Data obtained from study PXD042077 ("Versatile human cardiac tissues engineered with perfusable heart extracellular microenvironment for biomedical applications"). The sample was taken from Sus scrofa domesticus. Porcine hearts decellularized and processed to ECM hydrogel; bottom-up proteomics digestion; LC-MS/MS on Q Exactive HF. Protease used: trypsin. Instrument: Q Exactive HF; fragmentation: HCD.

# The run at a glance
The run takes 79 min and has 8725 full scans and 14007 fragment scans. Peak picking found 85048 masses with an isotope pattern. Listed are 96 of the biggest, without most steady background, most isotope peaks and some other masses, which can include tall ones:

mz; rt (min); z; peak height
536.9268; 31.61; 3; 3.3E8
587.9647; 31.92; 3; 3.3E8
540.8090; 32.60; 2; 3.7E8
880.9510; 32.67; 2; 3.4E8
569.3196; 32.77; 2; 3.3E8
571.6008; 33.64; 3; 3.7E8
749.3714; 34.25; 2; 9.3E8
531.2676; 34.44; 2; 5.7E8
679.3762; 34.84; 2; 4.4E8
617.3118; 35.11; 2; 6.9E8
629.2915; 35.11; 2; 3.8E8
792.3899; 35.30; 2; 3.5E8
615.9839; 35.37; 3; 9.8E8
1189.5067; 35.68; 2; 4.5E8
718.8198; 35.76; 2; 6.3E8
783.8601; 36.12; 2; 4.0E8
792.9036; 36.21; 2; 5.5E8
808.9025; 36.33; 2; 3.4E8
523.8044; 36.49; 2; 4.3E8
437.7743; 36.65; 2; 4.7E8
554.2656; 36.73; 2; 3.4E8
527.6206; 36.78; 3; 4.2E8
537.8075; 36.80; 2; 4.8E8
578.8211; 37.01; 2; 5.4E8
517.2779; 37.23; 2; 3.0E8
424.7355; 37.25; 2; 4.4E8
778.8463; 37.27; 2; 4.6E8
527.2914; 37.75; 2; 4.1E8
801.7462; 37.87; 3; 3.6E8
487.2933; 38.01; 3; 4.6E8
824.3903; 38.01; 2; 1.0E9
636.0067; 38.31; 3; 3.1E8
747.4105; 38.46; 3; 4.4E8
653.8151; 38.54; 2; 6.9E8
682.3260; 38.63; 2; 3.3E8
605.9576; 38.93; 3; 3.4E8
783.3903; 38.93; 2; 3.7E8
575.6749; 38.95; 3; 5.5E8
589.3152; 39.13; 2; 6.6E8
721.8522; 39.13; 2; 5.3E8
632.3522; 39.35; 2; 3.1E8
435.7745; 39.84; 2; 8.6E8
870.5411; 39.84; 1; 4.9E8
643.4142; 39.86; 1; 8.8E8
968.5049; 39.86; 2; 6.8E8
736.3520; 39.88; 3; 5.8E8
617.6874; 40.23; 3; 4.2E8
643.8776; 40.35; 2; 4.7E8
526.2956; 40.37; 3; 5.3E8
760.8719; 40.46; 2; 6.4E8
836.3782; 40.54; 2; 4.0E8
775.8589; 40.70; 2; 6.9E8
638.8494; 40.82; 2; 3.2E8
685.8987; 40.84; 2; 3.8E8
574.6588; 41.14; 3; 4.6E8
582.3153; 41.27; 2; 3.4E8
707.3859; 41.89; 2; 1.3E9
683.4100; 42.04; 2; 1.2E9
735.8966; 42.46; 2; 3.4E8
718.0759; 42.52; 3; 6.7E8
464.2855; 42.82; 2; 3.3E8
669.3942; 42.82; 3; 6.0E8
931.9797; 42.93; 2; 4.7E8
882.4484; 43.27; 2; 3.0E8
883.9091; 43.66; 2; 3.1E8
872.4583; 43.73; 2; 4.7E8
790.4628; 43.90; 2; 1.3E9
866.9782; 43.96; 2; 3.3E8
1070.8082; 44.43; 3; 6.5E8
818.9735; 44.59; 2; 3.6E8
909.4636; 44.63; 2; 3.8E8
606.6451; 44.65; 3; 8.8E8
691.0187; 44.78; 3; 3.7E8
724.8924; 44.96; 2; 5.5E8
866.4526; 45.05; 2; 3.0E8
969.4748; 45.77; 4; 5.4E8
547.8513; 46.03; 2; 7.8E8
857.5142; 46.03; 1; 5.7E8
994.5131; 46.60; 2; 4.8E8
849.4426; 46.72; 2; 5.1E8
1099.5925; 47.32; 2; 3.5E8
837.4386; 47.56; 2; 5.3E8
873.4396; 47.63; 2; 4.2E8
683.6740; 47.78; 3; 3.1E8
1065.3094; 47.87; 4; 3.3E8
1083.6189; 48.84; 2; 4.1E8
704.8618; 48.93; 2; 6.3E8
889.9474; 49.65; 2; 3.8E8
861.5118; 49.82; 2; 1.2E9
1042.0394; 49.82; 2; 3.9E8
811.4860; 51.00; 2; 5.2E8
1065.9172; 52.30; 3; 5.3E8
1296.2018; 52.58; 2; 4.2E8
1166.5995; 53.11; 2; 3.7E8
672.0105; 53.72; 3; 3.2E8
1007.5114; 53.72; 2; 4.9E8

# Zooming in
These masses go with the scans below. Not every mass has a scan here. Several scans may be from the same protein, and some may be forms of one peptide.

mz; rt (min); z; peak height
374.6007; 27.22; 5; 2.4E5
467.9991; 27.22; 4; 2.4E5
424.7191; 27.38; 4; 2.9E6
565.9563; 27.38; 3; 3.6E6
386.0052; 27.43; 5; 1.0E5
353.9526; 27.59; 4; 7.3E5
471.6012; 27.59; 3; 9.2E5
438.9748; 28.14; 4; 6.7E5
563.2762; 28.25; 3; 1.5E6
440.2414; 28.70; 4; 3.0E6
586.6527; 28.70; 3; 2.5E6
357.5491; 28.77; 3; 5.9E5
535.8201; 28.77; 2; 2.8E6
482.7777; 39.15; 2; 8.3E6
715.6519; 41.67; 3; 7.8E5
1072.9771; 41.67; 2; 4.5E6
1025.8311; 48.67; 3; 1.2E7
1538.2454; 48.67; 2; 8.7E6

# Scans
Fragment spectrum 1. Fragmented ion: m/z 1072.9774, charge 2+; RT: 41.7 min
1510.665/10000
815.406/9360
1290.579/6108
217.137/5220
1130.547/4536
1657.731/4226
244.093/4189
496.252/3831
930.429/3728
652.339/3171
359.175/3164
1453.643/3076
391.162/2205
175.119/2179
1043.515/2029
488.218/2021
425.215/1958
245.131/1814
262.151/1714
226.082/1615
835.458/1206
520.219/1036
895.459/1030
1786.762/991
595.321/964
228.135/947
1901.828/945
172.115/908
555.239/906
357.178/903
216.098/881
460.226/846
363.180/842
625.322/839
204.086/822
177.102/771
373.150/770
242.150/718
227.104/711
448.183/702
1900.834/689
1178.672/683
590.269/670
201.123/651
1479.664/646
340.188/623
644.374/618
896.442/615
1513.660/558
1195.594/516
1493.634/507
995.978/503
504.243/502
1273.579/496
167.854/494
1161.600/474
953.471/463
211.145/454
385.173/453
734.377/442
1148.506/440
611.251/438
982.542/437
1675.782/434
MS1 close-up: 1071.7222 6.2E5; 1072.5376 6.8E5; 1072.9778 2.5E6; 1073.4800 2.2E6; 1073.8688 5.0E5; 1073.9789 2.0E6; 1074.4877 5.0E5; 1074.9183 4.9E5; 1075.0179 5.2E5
Ion assignments:
175.119	y1
262.151	y2
425.215	y3
496.252	y4
595.321	y5
652.339	y6
815.406	y7
930.429	y8
1043.515	y9
1130.547	y10
1290.579	y11
1453.643	y12
1510.665	y13
1657.731	y14
1786.762	y15
1900.834	y16
245.131	b2
359.175	b3
488.218	b4
217.137	a2
460.226	a4
201.123	int SL
216.098	int NE-CO
226.082	int NE-H2O
228.135	int IN
244.093	int NE
357.178	int INE
373.150	int NEF-H2O
391.162	int NEF
448.183	int NEFG
504.243	int INEF
1901.828	y16 M+1
Proposed peptide: MINEFGYC(+57.02)SLDYGVAYSR 99%

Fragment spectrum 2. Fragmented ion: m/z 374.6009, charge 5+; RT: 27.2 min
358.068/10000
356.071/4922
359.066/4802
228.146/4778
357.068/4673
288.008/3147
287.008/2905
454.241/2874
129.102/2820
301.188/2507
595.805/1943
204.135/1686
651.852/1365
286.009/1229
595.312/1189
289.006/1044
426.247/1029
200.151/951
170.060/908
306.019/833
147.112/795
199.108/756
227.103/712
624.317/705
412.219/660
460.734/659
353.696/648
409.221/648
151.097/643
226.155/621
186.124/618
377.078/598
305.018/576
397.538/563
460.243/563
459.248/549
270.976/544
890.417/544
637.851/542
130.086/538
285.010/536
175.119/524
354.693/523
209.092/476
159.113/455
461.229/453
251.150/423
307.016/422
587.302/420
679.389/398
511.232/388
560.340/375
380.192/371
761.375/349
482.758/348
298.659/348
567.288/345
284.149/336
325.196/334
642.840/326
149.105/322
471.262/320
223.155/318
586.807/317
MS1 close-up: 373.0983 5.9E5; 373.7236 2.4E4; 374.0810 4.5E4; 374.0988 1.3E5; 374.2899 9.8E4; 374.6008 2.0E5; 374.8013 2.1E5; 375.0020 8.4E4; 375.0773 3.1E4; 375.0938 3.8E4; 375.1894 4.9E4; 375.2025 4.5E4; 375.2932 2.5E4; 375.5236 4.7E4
Ion assignments:
147.112	y1
204.135	y2
301.188	y3
151.097	y3++
567.288	y5
284.149	y5++
409.221	y7++
482.758	y8++
595.805	y10++
397.538	y10+++
228.146	b2
325.196	b3
454.241	b4
679.389	b6
595.312	b10++
651.852	b11++
129.102	y1-H2O
130.086	y1-NH3
186.124	y2-H2O
412.219	y4-H2O
642.840	b11-H2O++
200.151	a2
426.247	a4
380.192	int IHE
511.232	int PEFH
624.317	int PEFHI
761.375	int PEFHIH
Proposed peptide: RAPEPKPEFHIHEPGK 99%

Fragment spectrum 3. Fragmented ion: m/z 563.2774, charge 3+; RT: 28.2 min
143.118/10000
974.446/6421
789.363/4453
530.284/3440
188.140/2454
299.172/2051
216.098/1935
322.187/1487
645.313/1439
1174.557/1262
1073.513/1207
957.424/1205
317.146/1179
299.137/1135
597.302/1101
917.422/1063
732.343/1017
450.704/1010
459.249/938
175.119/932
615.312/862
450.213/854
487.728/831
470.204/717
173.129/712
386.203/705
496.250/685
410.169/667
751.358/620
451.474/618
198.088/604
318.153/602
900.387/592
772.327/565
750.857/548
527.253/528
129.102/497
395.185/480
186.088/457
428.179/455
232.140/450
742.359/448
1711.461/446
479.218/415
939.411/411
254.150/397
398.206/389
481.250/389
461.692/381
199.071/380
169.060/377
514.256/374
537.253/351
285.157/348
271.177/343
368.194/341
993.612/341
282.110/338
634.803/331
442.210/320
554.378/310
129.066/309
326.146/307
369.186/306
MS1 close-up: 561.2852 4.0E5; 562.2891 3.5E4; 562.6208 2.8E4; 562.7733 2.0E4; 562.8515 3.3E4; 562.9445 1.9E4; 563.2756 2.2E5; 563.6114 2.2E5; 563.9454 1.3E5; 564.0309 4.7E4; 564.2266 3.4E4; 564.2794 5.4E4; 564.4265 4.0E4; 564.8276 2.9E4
Ion assignments:
175.119	y1
322.187	y2
459.249	y3
530.284	y4
645.313	y5
732.343	y6
789.363	y7
395.185	y7++
917.422	y8
974.446	y9
487.728	y9++
1073.513	y10
537.253	y10++
1174.557	y11
299.172	b2
386.203	b3
514.256	b4
615.312	b5
772.327	y7-NH3
900.387	y8-NH3
450.213	y8-H2O++
450.704	y8-NH3++
957.424	y9-NH3
479.218	y9-NH3++
368.194	b3-H2O
496.250	b4-H2O
597.302	b5-H2O
143.118	a1
271.177	a2
186.088	int GQ
198.088	int QS-H2O
216.098	int QS
285.157	int VGQ
299.137	int SQT-H2O
317.146	int SQT
Proposed peptide: (+57.02)-IQSQTVGQGSDAHFR 75%

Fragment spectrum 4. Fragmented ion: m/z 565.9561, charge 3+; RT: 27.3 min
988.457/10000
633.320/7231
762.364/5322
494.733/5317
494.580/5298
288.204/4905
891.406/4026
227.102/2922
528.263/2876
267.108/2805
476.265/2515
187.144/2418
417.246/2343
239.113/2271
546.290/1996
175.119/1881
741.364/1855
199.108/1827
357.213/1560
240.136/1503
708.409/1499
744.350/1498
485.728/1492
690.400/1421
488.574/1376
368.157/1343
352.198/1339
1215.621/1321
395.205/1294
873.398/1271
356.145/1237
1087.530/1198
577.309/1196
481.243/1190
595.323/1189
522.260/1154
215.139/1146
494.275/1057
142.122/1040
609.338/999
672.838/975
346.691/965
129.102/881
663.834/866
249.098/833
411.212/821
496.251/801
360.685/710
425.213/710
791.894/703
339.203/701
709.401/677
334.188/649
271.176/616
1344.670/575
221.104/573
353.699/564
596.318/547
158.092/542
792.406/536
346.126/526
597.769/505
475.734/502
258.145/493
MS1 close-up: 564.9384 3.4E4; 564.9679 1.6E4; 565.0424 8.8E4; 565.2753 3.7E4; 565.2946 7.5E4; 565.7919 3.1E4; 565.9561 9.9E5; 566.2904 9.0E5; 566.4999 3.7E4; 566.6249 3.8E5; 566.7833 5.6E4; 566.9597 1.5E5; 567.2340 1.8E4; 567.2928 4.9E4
Ion assignments:
175.119	y1
288.204	y2
417.246	y3
546.290	y4
633.320	y5
762.364	y6
891.406	y7
988.457	y8
494.733	y8++
1087.530	y9
1215.621	y10
1344.670	y11
672.838	y11++
741.364	y12++
494.580	y12+++
791.894	y13++
528.263	y13+++
215.139	b2
352.198	b3
481.243	b4
609.338	b5
708.409	b6
158.092	y1-NH3
271.176	y2-NH3
744.350	y6-H2O
873.398	y7-H2O
485.728	y8-H2O++
663.834	y11-H2O++
334.188	b3-H2O
690.400	b6-H2O
187.144	a2
199.108	int PE-CO
221.104	int TH-H2O
227.102	int PE
239.113	int TH
240.136	int EK-H2O
249.098	int HE-H2O
258.145	int EK
267.108	int HE
339.203	int EKV-H2O
346.126	int EES
356.145	int PEE
357.213	int EKV
368.157	int THE
395.205	int HEK
494.275	int HEKV
496.251	int THEK
Proposed peptide: ITHEKVPEESEELR 99%

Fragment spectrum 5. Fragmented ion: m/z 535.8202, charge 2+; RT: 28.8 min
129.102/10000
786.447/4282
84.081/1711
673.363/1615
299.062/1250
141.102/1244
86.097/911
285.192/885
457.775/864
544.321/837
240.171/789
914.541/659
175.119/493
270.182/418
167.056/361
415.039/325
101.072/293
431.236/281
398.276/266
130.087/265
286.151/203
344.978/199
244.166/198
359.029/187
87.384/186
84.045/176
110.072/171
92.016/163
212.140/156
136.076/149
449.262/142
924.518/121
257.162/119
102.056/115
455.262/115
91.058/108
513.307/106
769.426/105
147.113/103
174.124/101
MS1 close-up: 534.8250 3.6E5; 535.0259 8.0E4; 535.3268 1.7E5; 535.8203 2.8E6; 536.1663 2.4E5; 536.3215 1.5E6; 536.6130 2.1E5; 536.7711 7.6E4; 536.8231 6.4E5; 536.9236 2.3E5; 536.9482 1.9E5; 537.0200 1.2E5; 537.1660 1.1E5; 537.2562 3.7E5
Ion assignments:
175.119	y1
431.236	y3
544.321	y4
673.363	y5
786.447	y6
914.541	y7
457.775	y7++
285.192	b2
398.276	b3
286.151	y2-NH3
769.426	y6-NH3
449.262	y7-NH3++
129.102	a1
84.045	imm E-H2O
84.081	imm K-NH3
86.097	imm L/I
101.072	imm Q
102.056	imm E
Proposed peptide: (+57.02)-VKLEIQQR 85%

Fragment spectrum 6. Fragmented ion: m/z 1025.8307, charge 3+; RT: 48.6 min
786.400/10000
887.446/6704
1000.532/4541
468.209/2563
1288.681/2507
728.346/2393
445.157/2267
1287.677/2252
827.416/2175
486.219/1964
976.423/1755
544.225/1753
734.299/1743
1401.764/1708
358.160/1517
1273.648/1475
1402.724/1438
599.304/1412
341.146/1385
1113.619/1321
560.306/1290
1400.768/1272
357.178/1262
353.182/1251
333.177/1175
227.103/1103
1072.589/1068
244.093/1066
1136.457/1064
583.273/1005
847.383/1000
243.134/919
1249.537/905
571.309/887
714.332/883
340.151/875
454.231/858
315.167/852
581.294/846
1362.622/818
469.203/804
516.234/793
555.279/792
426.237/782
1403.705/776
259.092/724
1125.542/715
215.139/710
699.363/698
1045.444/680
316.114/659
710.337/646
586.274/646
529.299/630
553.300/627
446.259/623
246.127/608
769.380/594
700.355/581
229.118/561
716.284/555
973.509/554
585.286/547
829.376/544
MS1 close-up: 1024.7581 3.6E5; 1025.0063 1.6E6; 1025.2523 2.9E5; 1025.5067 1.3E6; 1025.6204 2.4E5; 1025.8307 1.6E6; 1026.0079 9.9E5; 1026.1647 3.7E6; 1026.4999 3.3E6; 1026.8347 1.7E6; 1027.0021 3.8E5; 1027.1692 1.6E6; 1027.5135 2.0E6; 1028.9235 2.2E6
Ion assignments:
333.177	y3
446.259	y4
560.306	y5
786.400	y7
887.446	y8
1000.532	y9
1113.619	y10
1273.648	y11
243.134	b2
486.219	b4
599.304	b5
728.346	b6
827.416	b7
315.167	y3-H2O
769.380	y7-NH3
353.182	b3-H2O
468.209	b4-H2O
581.294	b5-H2O
710.337	b6-H2O
215.139	a2
571.309	a5
700.355	a6
227.103	int PE
229.118	int DI
244.093	int QD
340.151	int DIE-H2O
341.146	int PEN
357.178	int LQD
358.160	int DIE
454.231	int PENI
583.273	int PENIE
Proposed peptide: ELQDIEVPESFSGELEC(+57.02)IITPENIEGK 99%

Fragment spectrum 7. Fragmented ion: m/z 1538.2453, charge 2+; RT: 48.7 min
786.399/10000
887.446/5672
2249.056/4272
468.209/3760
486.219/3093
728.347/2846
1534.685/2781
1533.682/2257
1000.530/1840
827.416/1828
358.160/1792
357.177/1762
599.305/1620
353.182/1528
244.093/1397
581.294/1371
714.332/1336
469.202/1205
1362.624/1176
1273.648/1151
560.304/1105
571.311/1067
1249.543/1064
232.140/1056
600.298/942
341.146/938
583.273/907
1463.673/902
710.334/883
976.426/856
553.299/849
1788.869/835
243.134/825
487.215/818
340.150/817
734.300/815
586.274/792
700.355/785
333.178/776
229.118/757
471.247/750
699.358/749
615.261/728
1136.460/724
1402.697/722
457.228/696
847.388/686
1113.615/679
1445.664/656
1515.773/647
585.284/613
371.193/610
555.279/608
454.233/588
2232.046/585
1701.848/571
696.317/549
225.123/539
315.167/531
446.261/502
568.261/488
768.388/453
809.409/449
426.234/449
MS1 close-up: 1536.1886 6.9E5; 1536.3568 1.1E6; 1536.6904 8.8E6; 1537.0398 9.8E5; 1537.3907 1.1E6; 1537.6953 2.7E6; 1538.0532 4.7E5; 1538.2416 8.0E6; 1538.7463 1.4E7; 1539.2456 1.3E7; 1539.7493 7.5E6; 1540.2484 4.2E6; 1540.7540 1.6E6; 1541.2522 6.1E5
The same neutral mass as scan 6, in a different charge state and at about the same time. Shared peaks include scan 6's y3, y4, y5, y7, y8, y9, y10 and y11.
Ion assignments:
333.178	y3
446.261	y4
560.304	y5
786.399	y7
887.446	y8
1000.530	y9
1113.615	y10
1273.648	y11
1402.697	y12
1515.773	y13
1701.848	y15
1788.869	y16
2249.056	y20
243.134	b2
371.193	b3
486.219	b4
599.305	b5
728.347	b6
827.416	b7
315.167	y3-H2O
768.388	y7-H2O
2232.046	y20-NH3
225.123	b2-H2O
353.182	b3-H2O
468.209	b4-H2O
581.294	b5-H2O
710.334	b6-H2O
809.409	b7-H2O
571.311	a5
700.355	a6
229.118	int DI
244.093	int QD
340.150	int DIE-H2O
341.146	int PEN
357.177	int LQD
358.160	int DIE
454.233	int PENI
457.228	int DIEV
583.273	int PENIE
Proposed peptide: ELQDIEVPESFSGELEC(+57.02)IITPENIEGK 99%

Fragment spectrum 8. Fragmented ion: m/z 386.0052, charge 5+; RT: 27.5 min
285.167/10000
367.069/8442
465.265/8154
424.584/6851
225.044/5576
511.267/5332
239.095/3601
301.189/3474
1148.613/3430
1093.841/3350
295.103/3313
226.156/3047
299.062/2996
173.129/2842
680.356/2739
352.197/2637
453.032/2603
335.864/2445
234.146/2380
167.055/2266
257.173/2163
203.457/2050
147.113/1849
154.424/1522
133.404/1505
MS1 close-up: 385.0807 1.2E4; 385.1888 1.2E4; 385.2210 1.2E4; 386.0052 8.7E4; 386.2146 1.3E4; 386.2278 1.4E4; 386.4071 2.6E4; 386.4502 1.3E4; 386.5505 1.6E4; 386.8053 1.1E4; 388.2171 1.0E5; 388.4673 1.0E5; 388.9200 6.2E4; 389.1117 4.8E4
Ion assignments:
147.113	y1
301.189	y3
285.167	b2
511.267	b4
680.356	b11++
257.173	a2
Proposed peptide: (+57.02)-RAPEPKPEFHIHEPGK 35%

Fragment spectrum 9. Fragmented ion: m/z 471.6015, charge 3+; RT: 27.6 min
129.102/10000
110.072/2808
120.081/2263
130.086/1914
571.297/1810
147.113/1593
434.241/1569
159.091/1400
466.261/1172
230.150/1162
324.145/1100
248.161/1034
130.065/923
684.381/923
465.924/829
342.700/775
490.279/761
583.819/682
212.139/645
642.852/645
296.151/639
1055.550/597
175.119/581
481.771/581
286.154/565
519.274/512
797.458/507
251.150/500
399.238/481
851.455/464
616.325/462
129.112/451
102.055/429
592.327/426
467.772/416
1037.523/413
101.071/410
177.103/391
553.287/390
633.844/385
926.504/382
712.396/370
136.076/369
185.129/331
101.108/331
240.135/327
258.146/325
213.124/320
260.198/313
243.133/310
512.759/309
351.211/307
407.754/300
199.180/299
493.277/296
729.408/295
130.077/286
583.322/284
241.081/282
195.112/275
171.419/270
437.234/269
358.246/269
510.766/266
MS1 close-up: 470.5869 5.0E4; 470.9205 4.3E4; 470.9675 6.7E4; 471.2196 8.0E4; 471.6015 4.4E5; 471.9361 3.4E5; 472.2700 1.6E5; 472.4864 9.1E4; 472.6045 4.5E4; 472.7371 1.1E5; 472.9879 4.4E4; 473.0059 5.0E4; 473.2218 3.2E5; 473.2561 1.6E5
Ion assignments:
147.113	y1
248.161	y2
434.241	y3
571.297	y4
286.154	y4++
684.381	y5
342.700	y5++
797.458	y6
399.238	y6++
926.504	y7
1055.550	y8
592.327	y9++
642.852	y10++
230.150	b2
358.246	b3
616.325	b5
729.408	b6
490.279	b8++
583.322	b9++
633.844	b10++
129.102	y1-H2O
130.086	y1-NH3
553.287	y4-H2O
1037.523	y8-H2O
519.274	y8-H2O++
583.819	y9-NH3++
212.139	b2-H2O
213.124	b2-NH3
712.396	b6-NH3
481.771	b8-NH3++
101.108	a1
465.924	precursor-NH3+++
240.135	int KE-H2O
243.133	int EL
251.150	int LH
258.146	int KE
296.151	int HW-CO
324.145	int HW
493.277	int ELLH
102.055	imm E
110.072	imm H
159.091	imm W
466.261	precursor-NH3+++ M+1
Proposed peptide: KTKEELLHWTK 99%

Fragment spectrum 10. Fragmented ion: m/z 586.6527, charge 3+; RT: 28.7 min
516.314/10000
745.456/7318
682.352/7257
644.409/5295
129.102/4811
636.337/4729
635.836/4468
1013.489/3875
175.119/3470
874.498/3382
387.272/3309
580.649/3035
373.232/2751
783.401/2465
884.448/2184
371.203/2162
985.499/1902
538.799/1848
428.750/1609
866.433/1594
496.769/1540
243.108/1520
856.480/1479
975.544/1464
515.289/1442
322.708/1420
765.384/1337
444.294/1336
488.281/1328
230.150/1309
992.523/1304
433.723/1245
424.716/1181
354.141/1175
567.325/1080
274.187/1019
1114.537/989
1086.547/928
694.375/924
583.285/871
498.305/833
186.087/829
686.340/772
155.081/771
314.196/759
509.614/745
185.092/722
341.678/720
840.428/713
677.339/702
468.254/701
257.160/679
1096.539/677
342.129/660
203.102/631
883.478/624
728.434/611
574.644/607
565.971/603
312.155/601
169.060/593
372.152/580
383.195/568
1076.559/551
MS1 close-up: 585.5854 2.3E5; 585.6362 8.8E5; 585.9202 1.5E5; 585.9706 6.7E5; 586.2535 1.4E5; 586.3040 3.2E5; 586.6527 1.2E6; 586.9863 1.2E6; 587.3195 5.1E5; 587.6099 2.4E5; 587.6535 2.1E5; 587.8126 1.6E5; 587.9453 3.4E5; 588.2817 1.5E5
Ion assignments:
175.119	y1
274.187	y2
387.272	y3
516.314	y4
644.409	y5
322.708	y5++
745.456	y6
373.232	y6++
874.498	y7
975.544	y8
488.281	y8++
538.799	y9++
694.375	y12++
515.289	y13+++
371.203	b3
468.254	b4
567.325	b5
682.352	b6
341.678	b6++
783.401	b7
884.448	b8
1013.489	b9
1114.537	b10
686.340	b12++
257.160	y2-NH3
498.305	y4-H2O
314.196	y5-NH3++
728.434	y6-NH3
856.480	y7-H2O
428.750	y7-H2O++
765.384	b7-H2O
383.195	b7-H2O++
866.433	b8-H2O
433.723	b8-H2O++
677.339	b12-H2O++
985.499	a9
1086.547	a10
580.649	precursor-H2O+++
185.092	int TT-H2O
203.102	int TT
230.150	int TK
312.155	int PVD
Proposed peptide: VDRPVDTTETKEIVR 99%

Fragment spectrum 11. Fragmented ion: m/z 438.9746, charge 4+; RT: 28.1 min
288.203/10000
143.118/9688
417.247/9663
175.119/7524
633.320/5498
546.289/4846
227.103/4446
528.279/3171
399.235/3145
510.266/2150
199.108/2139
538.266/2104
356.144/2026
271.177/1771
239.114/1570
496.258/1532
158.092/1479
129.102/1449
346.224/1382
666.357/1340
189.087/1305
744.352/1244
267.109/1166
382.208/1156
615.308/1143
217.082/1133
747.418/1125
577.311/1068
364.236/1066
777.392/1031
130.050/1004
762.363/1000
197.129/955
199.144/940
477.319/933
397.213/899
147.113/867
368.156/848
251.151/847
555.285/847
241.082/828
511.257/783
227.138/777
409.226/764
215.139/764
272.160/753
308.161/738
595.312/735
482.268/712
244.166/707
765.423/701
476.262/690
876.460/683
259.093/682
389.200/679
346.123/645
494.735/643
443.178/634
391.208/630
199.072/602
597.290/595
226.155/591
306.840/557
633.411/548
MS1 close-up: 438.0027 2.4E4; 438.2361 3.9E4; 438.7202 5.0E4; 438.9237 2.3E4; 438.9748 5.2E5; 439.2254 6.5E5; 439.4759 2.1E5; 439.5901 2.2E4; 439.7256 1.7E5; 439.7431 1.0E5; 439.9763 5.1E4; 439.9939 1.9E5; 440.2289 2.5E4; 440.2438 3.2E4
Against scan 4, the neutral mass is about 57.02 Da heavier. Shared peaks include that scan's y1, y2, y3, y4, y5, y6 and y8++. Moved by the same mass: scan 4's b2 to 272.160, b3 to 409.226, b4 to 538.266, b5 to 666.357, b6 to 765.423.
Ion assignments:
175.119	y1
288.203	y2
417.247	y3
546.289	y4
633.320	y5
762.363	y6
494.735	y8++
272.160	b2
409.226	b3
538.266	b4
666.357	b5
765.423	b6
496.258	b8++
158.092	y1-NH3
271.177	y2-NH3
399.235	y3-H2O
528.279	y4-H2O
615.308	y5-H2O
308.161	y5-H2O++
744.352	y6-H2O
391.208	b3-H2O
747.418	b6-H2O
143.118	a1
244.166	a2
510.266	a4
189.087	int ES-CO
197.129	int VP
199.072	int ES-H2O
199.108	int PE-CO
217.082	int ES
227.103	int PE
239.114	int TH
241.082	int EE-H2O
259.093	int EE
267.109	int HE
346.123	int EES
356.144	int PEE
368.156	int THE
443.178	int PEES
Proposed peptide: (+57.02)-ITHEKVPEESEELR 65%; alternatively ITH(+57.02)EKVPEESEELR 5%
Same sequence; the site is what is uncertain.

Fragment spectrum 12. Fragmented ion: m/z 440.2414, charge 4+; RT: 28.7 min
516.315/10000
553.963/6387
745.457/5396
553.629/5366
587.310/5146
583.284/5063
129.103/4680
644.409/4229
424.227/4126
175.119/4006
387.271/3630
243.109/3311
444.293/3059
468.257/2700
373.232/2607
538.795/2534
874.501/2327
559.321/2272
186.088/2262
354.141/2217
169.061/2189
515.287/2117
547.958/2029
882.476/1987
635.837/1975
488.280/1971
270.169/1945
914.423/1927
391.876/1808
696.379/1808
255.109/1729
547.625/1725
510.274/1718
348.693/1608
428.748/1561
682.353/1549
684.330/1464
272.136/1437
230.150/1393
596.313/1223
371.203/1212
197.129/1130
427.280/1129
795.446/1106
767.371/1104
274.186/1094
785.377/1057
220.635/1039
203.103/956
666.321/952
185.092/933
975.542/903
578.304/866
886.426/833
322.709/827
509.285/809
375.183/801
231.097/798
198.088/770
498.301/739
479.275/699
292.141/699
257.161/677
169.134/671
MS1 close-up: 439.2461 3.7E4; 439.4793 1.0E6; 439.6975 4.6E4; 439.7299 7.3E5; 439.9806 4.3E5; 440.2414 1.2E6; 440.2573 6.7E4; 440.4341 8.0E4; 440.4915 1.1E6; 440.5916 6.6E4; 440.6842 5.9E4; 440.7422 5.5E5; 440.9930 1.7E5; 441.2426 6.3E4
The same neutral mass as scan 10, in a different charge state and at about the same time. Shared peaks include scan 10's y5, y5++, y6, y6++, y7, y8, y8++ and y13+++.
Ion assignments:
175.119	y1
274.186	y2
387.271	y3
516.315	y4
644.409	y5
322.709	y5++
745.457	y6
373.232	y6++
874.501	y7
975.542	y8
488.280	y8++
596.313	y10++
515.287	y13+++
553.629	y14+++
371.203	b3
468.257	b4
682.353	b6
257.161	y2-NH3
498.301	y4-H2O
428.748	y7-H2O++
479.275	y8-H2O++
587.310	y10-H2O++
169.134	int PV-CO
185.092	int TT-H2O
197.129	int PV
203.103	int TT
230.150	int TK
231.097	int TE
272.136	int DR
553.963	y14+++ M+1
Proposed peptide: VDRPVDTTETKEIVR 99%
Looks chimeric with: EGGQLPPGHSVHDGVLR/4 at m/z 439.48, with y4 444.293, y5 559.321, y6 696.379, y7 795.446, y8 882.476

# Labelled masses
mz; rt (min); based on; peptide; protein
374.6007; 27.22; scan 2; RAPEPKPEFHIHEPGK; Titin (A0A8D0P1X1)
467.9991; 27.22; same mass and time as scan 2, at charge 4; RAPEPKPEFHIHEPGK; Titin (A0A8D0P1X1)
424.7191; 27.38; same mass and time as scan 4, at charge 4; ITHEKVPEESEELR; Titin (A0A8D0P1X1)
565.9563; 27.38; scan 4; ITHEKVPEESEELR; Titin (A0A8D0P1X1)
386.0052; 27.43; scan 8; (+57.02)-RAPEPKPEFHIHEPGK (only a guess); Titin (A0A8D0P1X1), if the peptide is right
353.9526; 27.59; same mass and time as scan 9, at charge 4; KTKEELLHWTK; Titin (A0A8D0P1X1)
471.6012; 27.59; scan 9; KTKEELLHWTK; Titin (A0A8D0P1X1)
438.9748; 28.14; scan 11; (+57.02)-ITHEKVPEESEELR (uncertain); Titin (A0A8D0P1X1), if the peptide is right
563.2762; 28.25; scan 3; (+57.02)-IQSQTVGQGSDAHFR (uncertain); Titin (A0A8D0P1X1), if the peptide is right
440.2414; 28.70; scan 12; VDRPVDTTETKEIVR; Titin (A0A8D0P1X1)
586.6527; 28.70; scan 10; VDRPVDTTETKEIVR; Titin (A0A8D0P1X1)
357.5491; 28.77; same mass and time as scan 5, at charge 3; (+57.02)-VKLEIQQR; Titin (A0A8D0P1X1)
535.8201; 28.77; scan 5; (+57.02)-VKLEIQQR; Titin (A0A8D0P1X1)
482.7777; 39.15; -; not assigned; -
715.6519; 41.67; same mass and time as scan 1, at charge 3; MINEFGYC(+57.02)SLDYGVAYSR; Titin (A0A8D0P1X1)
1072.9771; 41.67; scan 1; MINEFGYC(+57.02)SLDYGVAYSR; Titin (A0A8D0P1X1)
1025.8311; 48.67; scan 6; ELQDIEVPESFSGELEC(+57.02)IITPENIEGK; Titin (A0A8D0P1X1)
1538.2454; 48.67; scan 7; ELQDIEVPESFSGELEC(+57.02)IITPENIEGK; Titin (A0A8D0P1X1)

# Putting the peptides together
- Scans 1, 2, 4, 5, 6, 7, 9, 10 and 12: 7 peptides of Titin (A0A8D0P1X1). These scans cover residues 1703-1720, 1875-1882, 1891-1906, 1914-1928, 1935-1948, 1983-1993 and 2222-2248 of its 27034 residues. Scans 3, 8 and 11 may belong here too.